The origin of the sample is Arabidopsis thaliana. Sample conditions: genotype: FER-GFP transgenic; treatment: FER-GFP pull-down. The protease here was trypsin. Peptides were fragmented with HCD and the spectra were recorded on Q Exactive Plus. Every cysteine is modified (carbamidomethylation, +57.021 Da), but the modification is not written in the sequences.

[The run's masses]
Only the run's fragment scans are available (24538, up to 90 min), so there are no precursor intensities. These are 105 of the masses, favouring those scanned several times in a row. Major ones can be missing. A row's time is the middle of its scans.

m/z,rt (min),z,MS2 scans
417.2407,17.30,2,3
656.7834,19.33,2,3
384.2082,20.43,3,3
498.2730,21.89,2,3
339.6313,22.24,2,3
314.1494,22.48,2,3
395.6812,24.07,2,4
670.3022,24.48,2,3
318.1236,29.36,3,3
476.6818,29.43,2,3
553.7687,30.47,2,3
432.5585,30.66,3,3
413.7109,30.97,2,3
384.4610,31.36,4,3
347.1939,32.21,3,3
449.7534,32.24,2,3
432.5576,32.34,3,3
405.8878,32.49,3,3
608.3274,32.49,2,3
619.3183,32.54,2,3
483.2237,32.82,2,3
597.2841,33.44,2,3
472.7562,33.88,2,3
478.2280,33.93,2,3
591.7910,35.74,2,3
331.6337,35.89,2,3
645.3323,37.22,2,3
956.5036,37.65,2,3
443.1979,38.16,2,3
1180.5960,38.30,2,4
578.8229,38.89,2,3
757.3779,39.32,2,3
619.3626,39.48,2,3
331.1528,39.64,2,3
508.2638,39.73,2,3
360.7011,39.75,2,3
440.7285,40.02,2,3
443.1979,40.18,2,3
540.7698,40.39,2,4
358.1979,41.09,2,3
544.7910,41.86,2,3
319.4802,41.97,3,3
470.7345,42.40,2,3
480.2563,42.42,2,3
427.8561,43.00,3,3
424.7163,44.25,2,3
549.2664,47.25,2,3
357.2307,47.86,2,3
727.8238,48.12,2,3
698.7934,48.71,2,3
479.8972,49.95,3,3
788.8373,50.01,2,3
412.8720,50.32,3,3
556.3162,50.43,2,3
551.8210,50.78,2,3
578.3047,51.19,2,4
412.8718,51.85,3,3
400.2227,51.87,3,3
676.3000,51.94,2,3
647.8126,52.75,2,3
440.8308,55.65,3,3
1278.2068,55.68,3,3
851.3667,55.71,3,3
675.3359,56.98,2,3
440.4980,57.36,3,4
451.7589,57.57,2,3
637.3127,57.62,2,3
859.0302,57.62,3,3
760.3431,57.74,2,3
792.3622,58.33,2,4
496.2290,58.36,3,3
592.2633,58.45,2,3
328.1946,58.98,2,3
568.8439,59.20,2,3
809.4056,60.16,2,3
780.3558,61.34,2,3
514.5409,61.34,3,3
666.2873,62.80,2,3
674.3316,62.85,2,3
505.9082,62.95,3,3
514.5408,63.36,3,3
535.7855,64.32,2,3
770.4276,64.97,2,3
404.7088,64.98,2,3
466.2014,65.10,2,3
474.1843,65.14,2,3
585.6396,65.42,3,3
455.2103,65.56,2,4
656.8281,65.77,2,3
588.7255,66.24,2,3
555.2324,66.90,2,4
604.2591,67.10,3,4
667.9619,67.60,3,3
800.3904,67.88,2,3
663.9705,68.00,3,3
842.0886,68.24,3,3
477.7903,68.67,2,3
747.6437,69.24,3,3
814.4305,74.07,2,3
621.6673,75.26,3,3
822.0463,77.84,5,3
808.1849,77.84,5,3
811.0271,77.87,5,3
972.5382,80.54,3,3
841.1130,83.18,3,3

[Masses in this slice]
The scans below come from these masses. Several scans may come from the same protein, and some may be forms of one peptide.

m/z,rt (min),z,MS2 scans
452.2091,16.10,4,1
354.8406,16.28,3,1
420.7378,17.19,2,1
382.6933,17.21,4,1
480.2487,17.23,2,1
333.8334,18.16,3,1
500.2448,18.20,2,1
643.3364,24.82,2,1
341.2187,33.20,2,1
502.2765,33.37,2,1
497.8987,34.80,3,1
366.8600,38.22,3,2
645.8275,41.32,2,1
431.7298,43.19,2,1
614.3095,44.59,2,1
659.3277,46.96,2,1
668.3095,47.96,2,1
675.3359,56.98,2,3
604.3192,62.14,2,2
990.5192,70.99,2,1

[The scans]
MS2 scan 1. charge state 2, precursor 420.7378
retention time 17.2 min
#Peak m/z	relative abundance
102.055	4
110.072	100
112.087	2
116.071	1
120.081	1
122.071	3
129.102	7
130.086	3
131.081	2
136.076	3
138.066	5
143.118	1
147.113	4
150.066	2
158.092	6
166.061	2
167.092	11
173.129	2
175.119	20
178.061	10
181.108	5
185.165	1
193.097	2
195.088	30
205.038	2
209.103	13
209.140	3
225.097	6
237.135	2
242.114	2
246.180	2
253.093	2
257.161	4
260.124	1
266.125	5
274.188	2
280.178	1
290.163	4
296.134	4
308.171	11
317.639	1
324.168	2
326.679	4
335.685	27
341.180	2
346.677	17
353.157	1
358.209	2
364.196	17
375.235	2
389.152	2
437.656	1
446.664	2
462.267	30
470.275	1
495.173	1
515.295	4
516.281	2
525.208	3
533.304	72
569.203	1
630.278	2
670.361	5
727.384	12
Peak assignments:
| m/z | ion |
|---|---|
| 175.119 | y1 +R |
| 274.188 | y2 +V |
| 375.235 | y3 +T |
| 462.267 | y4 +S |
| 533.304 | y5 +A |
| 670.361 | y6 +H |
| 335.685 | y6^2 |
| 727.384 | y7 +G |
| 364.196 | y7^2 |
| 308.171 | b3 +IGH |
| 158.092 | y1-17 |
| 257.161 | y2-17 |
| 358.209 | y3-17 |
| 515.295 | y5-18 |
| 516.281 | y5-17 |
| 326.679 | y6-18^2 |
| 290.163 | b3-18 |
| 143.118 | a2 |
| 280.178 | a3 |
| 167.092 | internal GH-28 |
| 181.108 | internal HA-28 |
| 195.088 | internal GH |
| 209.103 | internal HA |
| 242.114 | internal AST-18 |
| 260.124 | internal AST |
| 266.125 | internal GHA |
| 296.134 | internal HAS |
| 353.157 | internal GHAS |
| 110.072 | Imm-H |
| 112.087 | Imm-R-17 |
Candidate peptides: {"IGHASTVR": "99%"}

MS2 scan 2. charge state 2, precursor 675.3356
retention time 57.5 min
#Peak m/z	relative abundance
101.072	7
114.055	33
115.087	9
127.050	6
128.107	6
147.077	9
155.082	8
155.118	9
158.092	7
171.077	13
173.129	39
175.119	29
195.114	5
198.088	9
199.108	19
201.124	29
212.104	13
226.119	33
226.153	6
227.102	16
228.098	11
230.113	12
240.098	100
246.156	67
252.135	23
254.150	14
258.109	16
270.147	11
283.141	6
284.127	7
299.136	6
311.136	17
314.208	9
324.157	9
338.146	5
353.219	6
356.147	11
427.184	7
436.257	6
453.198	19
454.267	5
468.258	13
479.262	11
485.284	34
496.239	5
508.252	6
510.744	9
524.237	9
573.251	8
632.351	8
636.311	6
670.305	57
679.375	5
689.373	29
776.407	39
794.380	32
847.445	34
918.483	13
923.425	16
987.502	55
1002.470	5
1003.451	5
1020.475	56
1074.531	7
Peak assignments: no ion series assigned
Candidate peptides: unassigned

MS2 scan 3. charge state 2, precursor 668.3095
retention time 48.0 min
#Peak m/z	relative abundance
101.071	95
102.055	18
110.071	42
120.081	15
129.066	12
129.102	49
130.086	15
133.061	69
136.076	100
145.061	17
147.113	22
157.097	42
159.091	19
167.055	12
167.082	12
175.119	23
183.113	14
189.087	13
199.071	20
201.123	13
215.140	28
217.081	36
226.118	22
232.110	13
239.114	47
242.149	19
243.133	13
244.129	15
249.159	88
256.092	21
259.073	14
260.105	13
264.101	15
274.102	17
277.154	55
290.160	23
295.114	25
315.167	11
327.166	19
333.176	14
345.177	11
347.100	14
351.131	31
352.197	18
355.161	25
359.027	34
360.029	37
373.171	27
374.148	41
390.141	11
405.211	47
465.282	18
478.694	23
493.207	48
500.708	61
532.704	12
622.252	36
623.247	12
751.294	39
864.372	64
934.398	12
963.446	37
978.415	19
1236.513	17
Peak assignments:
| m/z | ion |
|---|---|
| 147.113 | y1 +K |
| 333.176 | y3 +GE |
| 493.207 | y4 +C |
| 622.252 | y5 +E |
| 751.294 | y6 +E |
| 864.372 | y7 +L |
| 963.446 | y8 +V |
| 157.097 | b2 +VG |
| 244.129 | b3 +S |
| 373.171 | b4 +E |
| 130.086 | y1-17 |
| 315.167 | y3-18 |
| 226.118 | b3-18 |
| 355.161 | b4-18 |
| 129.102 | a2 |
| 345.177 | a4 |
| 256.092 | internal GSE-18 |
| 274.102 | internal GSE |
| 347.100 | internal ECG |
| 102.055 | Imm-E |
Candidate peptides: {"VGSEVLEECGEK": "99%"}

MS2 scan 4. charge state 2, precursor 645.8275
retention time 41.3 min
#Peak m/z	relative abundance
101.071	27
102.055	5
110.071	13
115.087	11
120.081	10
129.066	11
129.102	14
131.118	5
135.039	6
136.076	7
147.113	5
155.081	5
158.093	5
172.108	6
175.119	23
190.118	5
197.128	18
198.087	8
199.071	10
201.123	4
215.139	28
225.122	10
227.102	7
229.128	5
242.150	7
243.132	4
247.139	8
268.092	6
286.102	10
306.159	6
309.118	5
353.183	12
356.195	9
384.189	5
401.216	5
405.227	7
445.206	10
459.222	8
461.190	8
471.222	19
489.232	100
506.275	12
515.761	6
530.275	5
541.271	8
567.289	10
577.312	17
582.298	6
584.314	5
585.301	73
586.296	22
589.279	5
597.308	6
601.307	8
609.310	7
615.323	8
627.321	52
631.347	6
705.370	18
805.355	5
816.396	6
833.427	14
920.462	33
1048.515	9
Peak assignments:
| m/z | ion |
|---|---|
| 175.119 | y1 +R |
| 306.159 | y2 +M |
| 405.227 | y3 +V |
| 506.275 | y4 +T |
| 577.312 | y5 +A |
| 705.370 | y6 +Q |
| 833.427 | y7 +Q |
| 920.462 | y8 +S |
| 1048.515 | y9 +Q |
| 243.132 | b2 +EI |
| 158.093 | y1-17 |
| 816.396 | y7-17 |
| 515.761 | y9-18^2 |
| 225.122 | b2-18 |
| 102.055 | a1 |
| 215.139 | a2 |
| 101.071 | Imm-Q |
Candidate peptides: {"EIQSQQATVMR": "99%"}

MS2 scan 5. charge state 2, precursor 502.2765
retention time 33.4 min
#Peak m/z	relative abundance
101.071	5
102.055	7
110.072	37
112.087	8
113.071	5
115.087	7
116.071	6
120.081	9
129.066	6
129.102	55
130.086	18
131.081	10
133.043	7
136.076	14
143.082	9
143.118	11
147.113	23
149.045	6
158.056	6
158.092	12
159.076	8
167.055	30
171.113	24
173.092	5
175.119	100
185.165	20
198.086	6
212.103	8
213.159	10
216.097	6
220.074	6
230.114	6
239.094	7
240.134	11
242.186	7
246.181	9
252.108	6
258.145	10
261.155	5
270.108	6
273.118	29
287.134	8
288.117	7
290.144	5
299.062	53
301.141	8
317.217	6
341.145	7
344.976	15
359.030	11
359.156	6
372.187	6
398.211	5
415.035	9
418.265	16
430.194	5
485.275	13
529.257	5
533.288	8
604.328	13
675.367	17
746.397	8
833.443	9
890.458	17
Peak assignments:
| m/z | ion |
|---|---|
| 147.113 | y1 +K |
| 246.181 | y2 +V |
| 317.217 | y3 +A |
| 418.265 | y4 +T |
| 533.288 | y5 +D |
| 604.328 | y6 +A |
| 675.367 | y7 +A |
| 746.397 | y8 +A |
| 833.443 | y9 +S |
| 890.458 | y10 +G |
| 171.113 | b2 +IG |
| 258.145 | b3 +S |
| 129.102 | y1-18 |
| 130.086 | y1-17 |
| 240.134 | b3-18 |
| 143.118 | a2 |
| 198.086 | internal GSA-18 |
| 212.103 | internal SAA-18 |
| 216.097 | internal GSA |
| 230.114 | internal SAA |
| 270.108 | internal ADT-18 |
| 287.134 | internal GSAA |
| 288.117 | internal ADT |
| 359.156 | internal AADT |
Candidate peptides: {"IGSAAADTAVK": "99%"}

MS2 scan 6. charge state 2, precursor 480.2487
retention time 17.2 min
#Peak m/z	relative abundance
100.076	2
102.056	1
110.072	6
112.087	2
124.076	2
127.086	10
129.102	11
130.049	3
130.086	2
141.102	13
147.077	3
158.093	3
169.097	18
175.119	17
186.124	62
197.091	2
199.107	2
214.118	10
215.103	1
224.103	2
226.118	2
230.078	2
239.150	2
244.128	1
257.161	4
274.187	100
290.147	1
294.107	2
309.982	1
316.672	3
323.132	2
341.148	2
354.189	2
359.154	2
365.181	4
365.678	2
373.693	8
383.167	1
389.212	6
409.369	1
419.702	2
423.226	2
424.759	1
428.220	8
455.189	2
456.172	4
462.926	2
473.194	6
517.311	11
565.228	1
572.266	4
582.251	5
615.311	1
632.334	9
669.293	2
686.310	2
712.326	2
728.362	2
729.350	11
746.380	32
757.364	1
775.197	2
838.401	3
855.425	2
Peak assignments:
| m/z | ion |
|---|---|
| 175.119 | y1 +R |
| 274.187 | y2 +V |
| 389.212 | y3 +D |
| 517.311 | y4 +K |
| 632.334 | y5 +D |
| 316.672 | y5^2 |
| 746.380 | y6 +N |
| 373.693 | y6^2 |
| 423.226 | y7^2 +V |
| 214.118 | b2 +NV |
| 686.310 | b6 |
| 158.093 | y1-17 |
| 257.161 | y2-17 |
| 615.311 | y5-17 |
| 728.362 | y6-18 |
| 729.350 | y6-17 |
| 365.181 | y6-17^2 |
| 197.091 | b2-17 |
| 186.124 | a2 |
| 215.103 | internal DV |
| 230.078 | internal ND |
| 244.128 | internal DK |
| 359.154 | internal DKD |
| 112.087 | Imm-R-17 |
Candidate peptides: {"NVNDKDVR": "99%"}

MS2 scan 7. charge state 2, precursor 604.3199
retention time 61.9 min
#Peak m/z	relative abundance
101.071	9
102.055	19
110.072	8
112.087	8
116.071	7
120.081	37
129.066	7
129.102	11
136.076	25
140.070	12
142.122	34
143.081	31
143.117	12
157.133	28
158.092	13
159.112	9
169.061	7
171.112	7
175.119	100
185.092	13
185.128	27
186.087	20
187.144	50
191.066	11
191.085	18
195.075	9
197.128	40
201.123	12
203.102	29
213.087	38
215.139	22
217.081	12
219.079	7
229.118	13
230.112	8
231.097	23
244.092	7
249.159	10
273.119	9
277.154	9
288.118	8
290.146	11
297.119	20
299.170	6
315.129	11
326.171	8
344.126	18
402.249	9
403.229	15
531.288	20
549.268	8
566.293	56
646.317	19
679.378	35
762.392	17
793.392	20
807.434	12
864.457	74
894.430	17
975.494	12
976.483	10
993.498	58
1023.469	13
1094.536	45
Peak assignments:
| m/z | ion |
|---|---|
| 175.119 | y1 +R |
| 290.146 | y2 +D |
| 403.229 | y3 +I |
| 566.293 | y4 +Y |
| 679.378 | y5 +I |
| 807.434 | y6 +Q |
| 864.457 | y7 +G |
| 993.498 | y8 +E |
| 1094.536 | y9 +T |
| 215.139 | b2 +IT |
| 158.092 | y1-17 |
| 273.119 | y2-17 |
| 549.268 | y4-17 |
| 975.494 | y8-18 |
| 197.128 | b2-18 |
| 326.171 | b3-18 |
| 187.144 | a2 |
| 186.087 | internal GQ |
| 201.123 | internal ID-28 |
| 203.102 | internal TE-28 |
| 213.087 | internal TE-18 |
| 229.118 | internal ID |
| 231.097 | internal TE |
| 249.159 | internal IY-28 |
| 277.154 | internal IY |
| 288.118 | internal TEG |
| 297.119 | internal EGQ-18 |
| 299.170 | internal GQI |
| 315.129 | internal EGQ |
| 101.071 | Imm-Q |
| 102.055 | Imm-E |
| 112.087 | Imm-R-17 |
| 136.076 | Imm-Y |
Candidate peptides: {"ITEGQIYIDR": "99%"}

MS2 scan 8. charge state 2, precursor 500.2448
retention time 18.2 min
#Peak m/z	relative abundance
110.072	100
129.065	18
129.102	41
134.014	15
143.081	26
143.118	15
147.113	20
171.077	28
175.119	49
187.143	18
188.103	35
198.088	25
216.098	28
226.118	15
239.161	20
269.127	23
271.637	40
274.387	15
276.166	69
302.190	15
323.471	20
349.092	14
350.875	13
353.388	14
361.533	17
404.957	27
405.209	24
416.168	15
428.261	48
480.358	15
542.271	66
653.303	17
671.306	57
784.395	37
Peak assignments:
| m/z | ion |
|---|---|
| 175.119 | y1 +R |
| 276.166 | y2 +T |
| 405.209 | y3 +E |
| 542.271 | y4 +H |
| 271.637 | y4^2 |
| 671.306 | y5 +E |
| 784.395 | y6 +I |
| 216.098 | b2 +NT |
| 653.303 | y5-18 |
| 198.088 | b2-18 |
| 188.103 | a2 |
| 110.072 | Imm-H |
Candidate peptides: {"NTIEHETR": "99%"}

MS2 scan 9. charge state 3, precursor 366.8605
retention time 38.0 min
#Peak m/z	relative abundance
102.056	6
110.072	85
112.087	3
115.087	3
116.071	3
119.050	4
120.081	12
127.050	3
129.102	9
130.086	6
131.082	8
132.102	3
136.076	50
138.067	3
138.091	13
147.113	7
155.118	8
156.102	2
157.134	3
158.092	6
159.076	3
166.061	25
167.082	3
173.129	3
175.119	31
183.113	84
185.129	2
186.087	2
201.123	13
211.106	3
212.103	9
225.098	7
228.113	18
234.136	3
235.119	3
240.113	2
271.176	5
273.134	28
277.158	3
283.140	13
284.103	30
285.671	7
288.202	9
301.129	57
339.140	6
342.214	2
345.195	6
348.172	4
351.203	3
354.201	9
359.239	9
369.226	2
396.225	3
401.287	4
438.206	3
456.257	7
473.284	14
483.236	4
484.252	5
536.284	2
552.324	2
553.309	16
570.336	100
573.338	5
Peak assignments:
| m/z | ion |
|---|---|
| 175.119 | y1 +R |
| 288.202 | y2 +L |
| 359.239 | y3 +A |
| 473.284 | y4 +N |
| 570.336 | y5 +P |
| 285.671 | y5^2 |
| 354.201 | y6^2 +H |
| 158.092 | y1-17 |
| 271.176 | y2-17 |
| 342.214 | y3-17 |
| 456.257 | y4-17 |
| 553.309 | y5-17 |
| 277.158 | y5-17^2 |
| 211.106 | b2-18 |
| 102.056 | a1 |
| 201.123 | a2 |
| 157.134 | internal AL-28 |
| 185.129 | internal AL |
| 186.087 | internal NA |
| 212.103 | internal PN |
| 235.119 | internal HP |
| 273.134 | internal YH-28 |
| 283.140 | internal PNA |
| 301.129 | internal YH |
| 396.225 | internal PNAL |
| 110.072 | Imm-H |
| 112.087 | Imm-R-17 |
| 136.076 | Imm-Y |
Candidate peptides: {"EVYHPNALR": "99%"}

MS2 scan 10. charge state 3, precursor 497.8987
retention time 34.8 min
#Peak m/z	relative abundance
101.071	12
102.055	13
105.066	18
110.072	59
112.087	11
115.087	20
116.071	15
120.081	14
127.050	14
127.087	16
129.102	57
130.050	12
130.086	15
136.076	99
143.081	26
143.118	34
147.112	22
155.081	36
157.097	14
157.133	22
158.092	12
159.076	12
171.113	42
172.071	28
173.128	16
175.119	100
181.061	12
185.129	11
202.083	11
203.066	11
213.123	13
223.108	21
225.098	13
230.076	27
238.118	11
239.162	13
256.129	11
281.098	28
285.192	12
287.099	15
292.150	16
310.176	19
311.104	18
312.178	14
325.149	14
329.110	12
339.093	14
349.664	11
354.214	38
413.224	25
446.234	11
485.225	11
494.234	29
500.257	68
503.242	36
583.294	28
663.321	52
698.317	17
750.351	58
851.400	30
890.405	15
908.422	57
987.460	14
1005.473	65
Peak assignments:
| m/z | ion |
|---|---|
| 175.119 | y1 +R |
| 312.178 | y2 +H |
| 413.224 | y3 +T |
| 500.257 | y4 +S |
| 663.321 | y5 +Y |
| 750.351 | y6 +S |
| 851.400 | y7 +T |
| 908.422 | y8 +G |
| 1005.473 | y9 +P |
| 503.242 | y9^2 |
| 171.113 | b2 +LG |
| 158.092 | y1-17 |
| 890.405 | y8-18 |
| 987.460 | y9-18 |
| 494.234 | y9-18^2 |
| 143.118 | a2 |
| 127.087 | internal PG-28 |
| 155.081 | internal PG |
| 159.076 | internal GT |
| 172.071 | internal GN |
| 202.083 | internal ND-28 |
| 203.066 | internal DS |
| 230.076 | internal ND |
| 238.118 | internal PGT-18 |
| 256.129 | internal PGT |
| 287.099 | internal GND |
| 110.072 | Imm-H |
| 112.087 | Imm-R-17 |
| 136.076 | Imm-Y |
Candidate peptides: {"LGNDSPGTSYSTHR": "99%"}

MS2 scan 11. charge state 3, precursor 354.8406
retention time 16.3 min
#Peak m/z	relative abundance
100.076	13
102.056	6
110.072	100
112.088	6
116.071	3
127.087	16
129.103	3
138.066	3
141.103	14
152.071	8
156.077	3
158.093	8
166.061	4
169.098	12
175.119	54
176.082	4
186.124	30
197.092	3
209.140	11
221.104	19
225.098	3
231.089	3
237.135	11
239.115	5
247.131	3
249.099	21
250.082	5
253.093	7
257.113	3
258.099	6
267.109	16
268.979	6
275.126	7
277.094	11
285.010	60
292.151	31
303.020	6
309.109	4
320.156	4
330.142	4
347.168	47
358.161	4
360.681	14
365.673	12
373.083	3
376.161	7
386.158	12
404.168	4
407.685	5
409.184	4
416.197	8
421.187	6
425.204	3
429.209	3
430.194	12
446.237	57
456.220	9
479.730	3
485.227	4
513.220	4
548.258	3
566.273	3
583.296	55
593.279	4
Peak assignments:
| m/z | ion |
|---|---|
| 175.119 | y1 +R |
| 347.168 | y3 +GD |
| 446.237 | y4 +V |
| 583.296 | y5 +H |
| 292.151 | y5^2 |
| 360.681 | y6^2 +H |
| 425.204 | y7^2 +E |
| 158.093 | y1-17 |
| 330.142 | y3-17 |
| 429.209 | y4-17 |
| 566.273 | y5-17 |
| 416.197 | y7-18^2 |
| 197.092 | b2-17 |
| 186.124 | a2 |
| 209.140 | internal HV-28 |
| 237.135 | internal HV |
| 239.115 | internal EH-28 |
| 247.131 | internal HH-28 |
| 249.099 | internal EH-18 |
| 267.109 | internal EH |
| 275.126 | internal HH |
| 386.158 | internal EHH-18 |
| 404.168 | internal EHH |
| 409.184 | internal HVGD |
| 102.056 | Imm-E |
| 110.072 | Imm-H |
| 112.088 | Imm-R-17 |
Candidate peptides: {"NVEHHVGDR": "99%"}

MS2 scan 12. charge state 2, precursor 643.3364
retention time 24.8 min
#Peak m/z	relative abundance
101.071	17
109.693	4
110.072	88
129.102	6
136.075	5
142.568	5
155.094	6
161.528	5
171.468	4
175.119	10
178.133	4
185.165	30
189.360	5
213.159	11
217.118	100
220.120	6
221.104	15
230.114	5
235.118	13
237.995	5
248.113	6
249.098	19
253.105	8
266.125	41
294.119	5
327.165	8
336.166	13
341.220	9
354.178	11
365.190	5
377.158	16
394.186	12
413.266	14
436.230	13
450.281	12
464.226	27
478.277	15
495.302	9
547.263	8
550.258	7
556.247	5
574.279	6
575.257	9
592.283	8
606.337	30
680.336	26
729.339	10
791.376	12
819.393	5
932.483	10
Peak assignments:
| m/z | ion |
|---|---|
| 217.118 | y2 +PT |
| 354.178 | y3 +H |
| 680.336 | y6 +PTQ |
| 213.159 | b2 +LV |
| 341.220 | b3 +Q |
| 478.277 | b4 +H |
| 606.337 | b5 +Q |
| 932.483 | b8 +PTQ |
| 336.166 | y3-18 |
| 464.226 | y4-18 |
| 791.376 | y7-17 |
| 185.165 | a2 |
| 450.281 | a4 |
| 230.114 | internal TQ |
| 235.118 | internal HP |
| 266.125 | internal QH |
| 327.165 | internal QPT |
| 394.186 | internal QHQ |
| 101.071 | Imm-Q |
| 110.072 | Imm-H |
Candidate peptides: {"LVQHQPTQHPT": "99%"}

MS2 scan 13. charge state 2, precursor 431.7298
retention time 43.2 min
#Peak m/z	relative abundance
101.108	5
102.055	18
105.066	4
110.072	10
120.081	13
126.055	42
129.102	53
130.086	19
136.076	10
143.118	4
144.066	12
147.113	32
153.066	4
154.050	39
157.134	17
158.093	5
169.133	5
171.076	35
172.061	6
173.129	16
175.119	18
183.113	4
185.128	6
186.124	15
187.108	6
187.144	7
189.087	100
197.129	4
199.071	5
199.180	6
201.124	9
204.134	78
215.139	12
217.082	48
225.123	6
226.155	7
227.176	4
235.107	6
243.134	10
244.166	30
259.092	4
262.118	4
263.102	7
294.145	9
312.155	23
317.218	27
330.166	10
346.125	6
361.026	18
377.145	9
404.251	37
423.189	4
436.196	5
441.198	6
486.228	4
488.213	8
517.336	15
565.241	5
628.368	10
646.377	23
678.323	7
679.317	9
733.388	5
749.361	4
Peak assignments:
| m/z | ion |
|---|---|
| 147.113 | y1 +K |
| 204.134 | y2 +G |
| 317.218 | y3 +I |
| 404.251 | y4 +S |
| 517.336 | y5 +L |
| 646.377 | y6 +E |
| 217.082 | b2 +SE |
| 346.125 | b3 +E |
| 129.102 | y1-18 |
| 130.086 | y1-17 |
| 186.124 | y2-18 |
| 187.108 | y2-17 |
| 628.368 | y6-18 |
| 199.071 | b2-18 |
| 441.198 | b4-18 |
| 189.087 | a2 |
| 173.129 | internal LS-28 |
| 183.113 | internal LS-18 |
| 201.124 | internal LS |
| 215.139 | internal EL-28 |
| 225.123 | internal EL-18 |
| 243.134 | internal EL |
| 259.092 | internal EE |
| 312.155 | internal ELS-18 |
| 330.166 | internal ELS |
| 101.108 | Imm-K |
| 102.055 | Imm-E |
Candidate peptides: {"SEELSIGK": "99%"}

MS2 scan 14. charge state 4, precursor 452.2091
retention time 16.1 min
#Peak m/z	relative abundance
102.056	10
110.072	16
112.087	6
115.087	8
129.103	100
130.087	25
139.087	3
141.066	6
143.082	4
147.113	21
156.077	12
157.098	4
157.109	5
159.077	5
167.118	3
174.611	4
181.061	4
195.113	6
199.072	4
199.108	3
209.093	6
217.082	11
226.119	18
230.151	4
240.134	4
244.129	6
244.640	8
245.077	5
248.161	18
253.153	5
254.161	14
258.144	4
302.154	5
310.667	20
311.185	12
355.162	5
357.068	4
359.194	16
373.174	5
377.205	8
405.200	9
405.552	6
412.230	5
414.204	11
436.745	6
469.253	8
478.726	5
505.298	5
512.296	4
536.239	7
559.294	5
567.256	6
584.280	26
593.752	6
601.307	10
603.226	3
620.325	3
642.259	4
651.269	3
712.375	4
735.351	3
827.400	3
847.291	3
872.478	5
Peak assignments:
| m/z | ion |
|---|---|
| 147.113 | y1 +K |
| 248.161 | y2 +T |
| 377.205 | y3 +E |
| 505.298 | y4 +K |
| 253.153 | y4^2 |
| 620.325 | y5 +D |
| 310.667 | y5^2 |
| 735.351 | y6 +D |
| 254.161 | b2 +RP |
| 311.185 | b3 +G |
| 412.230 | b4 +T |
| 469.253 | b5 +G |
| 584.280 | b6 +D |
| 712.375 | b7 +K |
| 827.400 | b8 +D |
| 414.204 | b8^2 |
| 478.726 | b9^2 +E |
| 536.239 | b10^2 +D |
| 593.752 | b11^2 +D |
| 651.269 | b12^2 +D |
| 129.103 | y1-18 |
| 130.087 | y1-17 |
| 230.151 | y2-18 |
| 359.194 | y3-18 |
| 244.640 | y4-17^2 |
| 302.154 | y5-17^2 |
| 567.256 | b6-17 |
| 405.200 | b8-18^2 |
| 642.259 | b12-18^2 |
| 141.066 | internal GT-18 |
| 159.077 | internal GT |
| 217.082 | internal DE-28 |
| 240.134 | internal KE-18 |
| 244.129 | internal DK |
| 245.077 | internal DE |
| 258.144 | internal KE |
| 355.162 | internal KDE-18 |
| 373.174 | internal KDE |
| 102.056 | Imm-E |
| 112.087 | Imm-R-17 |
Candidate peptides: {"RPGTGDKDEDDDKETK": "99%"}

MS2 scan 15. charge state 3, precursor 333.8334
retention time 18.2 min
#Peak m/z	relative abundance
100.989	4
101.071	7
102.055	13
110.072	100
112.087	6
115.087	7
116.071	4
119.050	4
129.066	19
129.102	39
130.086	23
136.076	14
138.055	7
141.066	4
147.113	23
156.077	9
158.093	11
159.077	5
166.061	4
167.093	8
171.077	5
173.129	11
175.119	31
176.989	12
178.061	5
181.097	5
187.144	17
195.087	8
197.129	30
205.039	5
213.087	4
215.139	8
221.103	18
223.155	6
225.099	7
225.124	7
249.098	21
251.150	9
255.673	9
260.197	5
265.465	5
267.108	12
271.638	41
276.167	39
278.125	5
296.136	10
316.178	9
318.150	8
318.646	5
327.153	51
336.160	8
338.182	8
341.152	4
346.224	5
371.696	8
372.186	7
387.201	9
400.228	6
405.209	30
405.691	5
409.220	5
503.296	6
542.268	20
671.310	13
The same neutral mass as scan 8, in a different charge state and at about the same time. The peaks in common include that scan's y1, y2, y3, y4, y4^2 and y5.
Peak assignments:
| m/z | ion |
|---|---|
| 175.119 | y1 +R |
| 276.167 | y2 +T |
| 405.209 | y3 +E |
| 542.268 | y4 +H |
| 271.638 | y4^2 |
| 671.310 | y5 +E |
| 336.160 | y5^2 |
| 158.093 | y1-17 |
| 387.201 | y3-18 |
| 327.153 | y5-18^2 |
| 187.144 | internal TI-28 |
| 197.129 | internal TI-18 |
| 215.139 | internal TI |
| 249.098 | internal EH-18 |
| 267.108 | internal EH |
| 102.055 | Imm-E |
| 110.072 | Imm-H |
| 112.087 | Imm-R-17 |
Candidate peptides: {"NTIEHETR": "98%"}

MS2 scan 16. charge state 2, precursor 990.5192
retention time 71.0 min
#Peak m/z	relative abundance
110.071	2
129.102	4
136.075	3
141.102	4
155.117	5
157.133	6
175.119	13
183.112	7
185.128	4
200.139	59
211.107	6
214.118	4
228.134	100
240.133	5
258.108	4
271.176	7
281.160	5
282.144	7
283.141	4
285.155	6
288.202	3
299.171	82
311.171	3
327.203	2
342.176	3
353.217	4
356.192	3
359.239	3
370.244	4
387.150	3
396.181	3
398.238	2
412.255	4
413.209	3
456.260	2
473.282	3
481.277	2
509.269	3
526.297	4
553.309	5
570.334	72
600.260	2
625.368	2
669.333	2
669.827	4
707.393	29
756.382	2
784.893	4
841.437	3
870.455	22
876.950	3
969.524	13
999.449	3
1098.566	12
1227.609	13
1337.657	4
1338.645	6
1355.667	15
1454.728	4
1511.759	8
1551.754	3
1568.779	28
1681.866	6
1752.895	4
Against scan 9, this peptide measures about 881.46 Da heavier. Shared peaks include scan 9's y1, y2, y3, y4 and y5.
Peak assignments:
| m/z | ion |
|---|---|
| 175.119 | y1 +R |
| 288.202 | y2 +L |
| 359.239 | y3 +A |
| 473.282 | y4 +N |
| 570.334 | y5 +P |
| 707.393 | y6 +H |
| 870.455 | y7 +Y |
| 969.524 | y8 +V |
| 1098.566 | y9 +E |
| 1227.609 | y10 +E |
| 1355.667 | y11 +Q |
| 1454.728 | y12 +V |
| 1511.759 | y13 +G |
| 756.382 | y13^2 |
| 1568.779 | y14 +G |
| 784.893 | y14^2 |
| 1681.866 | y15 +I |
| 841.437 | y15^2 |
| 1752.895 | y16 +A |
| 876.950 | y16^2 |
| 228.134 | b2 +NI |
| 299.171 | b3 +A |
| 412.255 | b4 +I |
| 526.297 | b6 +GG |
| 625.368 | b7 +V |
| 456.260 | y4-17 |
| 553.309 | y5-17 |
| 1337.657 | y11-18 |
| 1338.645 | y11-17 |
| 669.333 | y11-18^2 |
| 669.827 | y11-17^2 |
| 1551.754 | y14-17 |
| 211.107 | b2-17 |
| 281.160 | b3-18 |
| 282.144 | b3-17 |
| 509.269 | b6-17 |
| 200.139 | a2 |
| 271.176 | a3 |
| 157.133 | internal IA-28 |
| 185.128 | internal IA |
| 214.118 | internal GGV |
| 258.108 | internal QE |
| 283.141 | internal PNA |
| 285.155 | internal GVQ |
| 327.203 | internal IGGV |
| 342.176 | internal GGVQ |
| 387.150 | internal QEE |
| 110.071 | Imm-H |
| 136.075 | Imm-Y |
Candidate peptides: {"NIAIGGVQEEVYHPNALR": "99%"}

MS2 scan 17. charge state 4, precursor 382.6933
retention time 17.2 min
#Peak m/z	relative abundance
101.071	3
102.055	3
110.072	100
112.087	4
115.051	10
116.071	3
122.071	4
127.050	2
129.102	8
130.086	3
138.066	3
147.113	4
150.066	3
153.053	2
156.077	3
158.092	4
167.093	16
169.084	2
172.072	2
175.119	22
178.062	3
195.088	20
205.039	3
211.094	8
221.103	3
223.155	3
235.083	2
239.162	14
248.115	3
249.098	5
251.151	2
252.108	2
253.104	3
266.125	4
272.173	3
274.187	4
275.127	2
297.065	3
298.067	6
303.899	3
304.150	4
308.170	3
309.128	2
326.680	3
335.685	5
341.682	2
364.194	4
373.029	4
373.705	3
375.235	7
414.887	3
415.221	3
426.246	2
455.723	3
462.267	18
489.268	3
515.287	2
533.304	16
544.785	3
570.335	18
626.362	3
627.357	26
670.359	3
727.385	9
Relative to scan 1, this peptide measures about 687.28 Da heavier. The peaks in common include scan 1's y2, y3, y4, y5, y6, y6^2, y7 and y7^2.
Peak assignments:
| m/z | ion |
|---|---|
| 175.119 | y1 +R |
| 274.187 | y2 +V |
| 375.235 | y3 +T |
| 462.267 | y4 +S |
| 533.304 | y5 +A |
| 670.359 | y6 +H |
| 335.685 | y6^2 |
| 727.385 | y7 +G |
| 364.194 | y7^2 |
| 489.268 | y9^2 +HI |
| 414.887 | y11^3 +HQ |
| 115.051 | b2 +GG |
| 172.072 | b3 +G |
| 158.092 | y1-17 |
| 326.680 | y6-18^2 |
| 544.785 | y10-17^2 |
| 167.093 | internal GH-28 |
| 195.088 | internal GH |
| 223.155 | internal HI-28 |
| 251.151 | internal HI |
| 252.108 | internal NH |
| 266.125 | internal HQ |
| 308.170 | internal HIG |
| 101.071 | Imm-Q |
| 110.072 | Imm-H |
| 112.087 | Imm-R-17 |
| 415.221 | y11^3 iso1 |
Candidate peptides: {"GGGNHQHIGHASTVR": "99%"}

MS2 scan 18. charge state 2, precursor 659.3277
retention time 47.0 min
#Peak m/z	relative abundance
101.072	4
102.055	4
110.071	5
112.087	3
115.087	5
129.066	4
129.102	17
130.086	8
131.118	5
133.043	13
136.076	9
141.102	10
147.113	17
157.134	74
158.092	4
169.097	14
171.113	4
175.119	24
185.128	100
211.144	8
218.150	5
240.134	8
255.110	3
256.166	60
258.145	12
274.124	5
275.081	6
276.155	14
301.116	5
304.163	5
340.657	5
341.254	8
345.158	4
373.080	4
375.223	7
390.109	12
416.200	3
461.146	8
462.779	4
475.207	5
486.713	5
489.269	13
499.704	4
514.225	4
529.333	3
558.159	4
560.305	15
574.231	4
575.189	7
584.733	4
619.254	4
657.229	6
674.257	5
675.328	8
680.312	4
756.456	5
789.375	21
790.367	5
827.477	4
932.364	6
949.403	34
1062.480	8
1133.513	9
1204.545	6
Peak assignments:
| m/z | ion |
|---|---|
| 147.113 | y1 +K |
| 276.155 | y2 +E |
| 375.223 | y3 +V |
| 489.269 | y4 +N |
| 560.305 | y5 +A |
| 675.328 | y6 +D |
| 789.375 | y7 +N |
| 949.403 | y8 +C |
| 475.207 | y8^2 |
| 1062.480 | y9 +I |
| 1133.513 | y10 +A |
| 1204.545 | y11 +A |
| 185.128 | b2 +IA |
| 256.166 | b3 +A |
| 129.102 | y1-18 |
| 130.086 | y1-17 |
| 258.145 | y2-18 |
| 932.364 | y8-17 |
| 157.134 | a2 |
| 274.124 | internal IC |
| 275.081 | internal CN |
| 301.116 | internal NDA |
| 345.158 | internal AIC |
| 390.109 | internal CND |
| 416.200 | internal AAIC |
| 461.146 | internal CNDA |
| 102.055 | Imm-E |
| 133.043 | Imm-C(cam) |
Candidate peptides: {"IAAICNDANVEK": "99%"}

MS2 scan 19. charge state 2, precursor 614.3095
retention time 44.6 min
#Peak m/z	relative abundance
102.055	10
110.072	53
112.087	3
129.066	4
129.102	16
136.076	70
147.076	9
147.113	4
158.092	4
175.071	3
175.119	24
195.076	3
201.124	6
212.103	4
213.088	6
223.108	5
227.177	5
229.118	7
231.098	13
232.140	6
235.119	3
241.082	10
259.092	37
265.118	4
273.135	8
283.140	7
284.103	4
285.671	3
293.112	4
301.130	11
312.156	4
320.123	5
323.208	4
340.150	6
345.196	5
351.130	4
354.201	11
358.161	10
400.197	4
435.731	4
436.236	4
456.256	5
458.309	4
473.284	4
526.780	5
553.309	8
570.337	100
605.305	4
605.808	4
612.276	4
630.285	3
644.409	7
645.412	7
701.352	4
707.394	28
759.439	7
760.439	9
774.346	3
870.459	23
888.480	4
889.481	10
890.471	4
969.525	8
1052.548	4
Against scan 9, the neutral mass is about 129.04 Da heavier. The peaks in common include that scan's y1, y4, y5, y5^2 and y6^2.
Peak assignments:
| m/z | ion |
|---|---|
| 175.119 | y1 +R |
| 473.284 | y4 +NAL |
| 570.337 | y5 +P |
| 285.671 | y5^2 |
| 707.394 | y6 +H |
| 354.201 | y6^2 |
| 870.459 | y7 +Y |
| 435.731 | y7^2 |
| 969.525 | y8 +V |
| 259.092 | b2 +EE |
| 358.161 | b3 +V |
| 158.092 | y1-17 |
| 456.256 | y4-17 |
| 553.309 | y5-17 |
| 241.082 | b2-18 |
| 340.150 | b3-18 |
| 102.055 | a1 |
| 231.098 | a2 |
| 605.305 | precursor-18^2 |
| 201.124 | internal EV-28 |
| 212.103 | internal PN |
| 229.118 | internal EV |
| 235.119 | internal HP |
| 273.135 | internal YH-28 |
| 283.140 | internal PNA |
| 301.130 | internal YH |
| 400.197 | internal VYH |
| 110.072 | Imm-H |
| 112.087 | Imm-R-17 |
| 136.076 | Imm-Y |
| 436.236 | y7^2 iso1 |
| 605.808 | precursor-18^2 iso1 |
Candidate peptides: {"EEVYHPNALR": "99%"}

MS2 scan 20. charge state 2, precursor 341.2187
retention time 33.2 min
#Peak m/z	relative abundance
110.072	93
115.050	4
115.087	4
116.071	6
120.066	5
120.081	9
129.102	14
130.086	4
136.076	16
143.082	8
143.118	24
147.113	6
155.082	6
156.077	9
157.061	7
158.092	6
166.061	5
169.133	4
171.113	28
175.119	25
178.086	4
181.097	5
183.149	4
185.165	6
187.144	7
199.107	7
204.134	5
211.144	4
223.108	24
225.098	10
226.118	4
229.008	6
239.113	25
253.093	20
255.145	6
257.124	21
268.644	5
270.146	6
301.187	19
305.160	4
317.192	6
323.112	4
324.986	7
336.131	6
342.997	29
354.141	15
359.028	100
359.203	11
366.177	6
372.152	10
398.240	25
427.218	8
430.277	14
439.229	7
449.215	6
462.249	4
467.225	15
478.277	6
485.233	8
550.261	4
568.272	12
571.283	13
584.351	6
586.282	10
Peak assignments:
| m/z | ion |
|---|---|
| 147.113 | y1 +K |
| 204.134 | y2 +G |
| 301.187 | y3 +P |
| 398.240 | y4 +P |
| 171.113 | b2 +AV |
| 129.102 | y1-18 |
| 130.086 | y1-17 |
| 143.118 | a2 |
Candidate peptides: {"AVIPPGK": "90%"}

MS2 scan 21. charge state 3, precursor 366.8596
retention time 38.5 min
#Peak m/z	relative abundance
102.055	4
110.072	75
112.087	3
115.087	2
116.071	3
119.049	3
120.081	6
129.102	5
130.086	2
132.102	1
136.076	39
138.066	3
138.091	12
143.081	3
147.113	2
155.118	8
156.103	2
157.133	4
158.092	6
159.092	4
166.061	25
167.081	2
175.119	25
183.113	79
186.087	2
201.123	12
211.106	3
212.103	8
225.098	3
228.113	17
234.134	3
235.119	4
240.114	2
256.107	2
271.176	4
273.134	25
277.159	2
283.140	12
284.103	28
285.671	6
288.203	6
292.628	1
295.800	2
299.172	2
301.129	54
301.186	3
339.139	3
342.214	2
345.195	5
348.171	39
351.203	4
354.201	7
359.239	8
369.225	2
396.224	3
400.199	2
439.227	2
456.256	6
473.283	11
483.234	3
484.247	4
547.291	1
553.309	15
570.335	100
The same precursor as scan 9. The peaks in common include that scan's y1, y2, y3, y4, y5, y5^2 and y6^2.
Peak assignments:
| m/z | ion |
|---|---|
| 175.119 | y1 +R |
| 288.203 | y2 +L |
| 359.239 | y3 +A |
| 473.283 | y4 +N |
| 570.335 | y5 +P |
| 285.671 | y5^2 |
| 354.201 | y6^2 +H |
| 158.092 | y1-17 |
| 271.176 | y2-17 |
| 342.214 | y3-17 |
| 456.256 | y4-17 |
| 553.309 | y5-17 |
| 277.159 | y5-17^2 |
| 211.106 | b2-18 |
| 102.055 | a1 |
| 201.123 | a2 |
| 186.087 | internal NA |
| 212.103 | internal PN |
| 235.119 | internal HP |
| 273.134 | internal YH-28 |
| 283.140 | internal PNA |
| 299.172 | internal NAL |
| 301.129 | internal YH |
| 396.224 | internal PNAL |
| 400.199 | internal VYH |
| 110.072 | Imm-H |
| 112.087 | Imm-R-17 |
| 136.076 | Imm-Y |
Candidate peptides: {"EVYHPNALR": "99%"}

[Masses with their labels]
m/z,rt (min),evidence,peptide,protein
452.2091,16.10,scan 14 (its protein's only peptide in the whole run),RPGTGDKDEDDDKETK,VIP1 (rests on one peptide)
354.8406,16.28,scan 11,NVEHHVGDR,RPL8A (or a close relative)
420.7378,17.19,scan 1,IGHASTVR,RPL8A (or a close relative)
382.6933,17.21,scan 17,GGGNHQHIGHASTVR,RPL8A (or a close relative)
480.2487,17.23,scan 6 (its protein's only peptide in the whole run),NVNDKDVR,Rubredoxin-like domain-containing protein (A0A178UGM8) (rests on one peptide)
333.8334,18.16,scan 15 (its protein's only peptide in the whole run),NTIEHETR,CYP21-4 (rests on one peptide)
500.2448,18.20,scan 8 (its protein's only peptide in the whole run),NTIEHETR,CYP21-4 (rests on one peptide)
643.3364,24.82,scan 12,LVQHQPTQHPT,SAR1A (or a close relative)
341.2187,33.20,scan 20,AVIPPGK,PSBS
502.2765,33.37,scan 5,IGSAAADTAVK,COX5B-2
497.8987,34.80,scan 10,LGNDSPGTSYSTHR,At5g35735
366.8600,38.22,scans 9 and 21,EVYHPNALR,TIP1-2
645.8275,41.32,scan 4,EIQSQQATVMR,ECA4 (or a close relative)
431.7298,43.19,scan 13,SEELSIGK,SAR1A (or a close relative)
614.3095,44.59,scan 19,EEVYHPNALR,TIP1-2
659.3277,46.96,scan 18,IAAICNDANVEK,ECA4
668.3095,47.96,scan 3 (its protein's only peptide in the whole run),VGSEVLEECGEK,At4g26870 (rests on one peptide)
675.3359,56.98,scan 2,not assigned,-
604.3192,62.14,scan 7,ITEGQIYIDR,VHA-B3 (or a close relative)
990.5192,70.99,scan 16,NIAIGGVQEEVYHPNALR,TIP1-2

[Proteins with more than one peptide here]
- Scans 1, 11 and 17: 3 peptides of Large ribosomal subunit protein uL2z (RPL8A, P46286). These scans cover residues 115-123 and 212-226 of its 258 residues. Each could also come from a close relative.
- Scans 4 and 18: 2 peptides of Calcium-transporting ATPase 4, endoplasmic reticulum-type (ECA4, Q9XES1). These scans cover residues 146-156 and 443-454 of its 1061 residues. 1 of the peptides could also come from a close relative.
- Scans 9, 16, 19 and 21: 3 peptides of Aquaporin TIP1-2 (TIP1-2, Q41963). These scans cover residues 5-22 of its 253 residues.
- Scans 12 and 13: 2 peptides of Small COPII coat GTPase SAR1A (SAR1A, O04834). These scans cover residues 45-63 of its 193 residues. Each could also come from a close relative.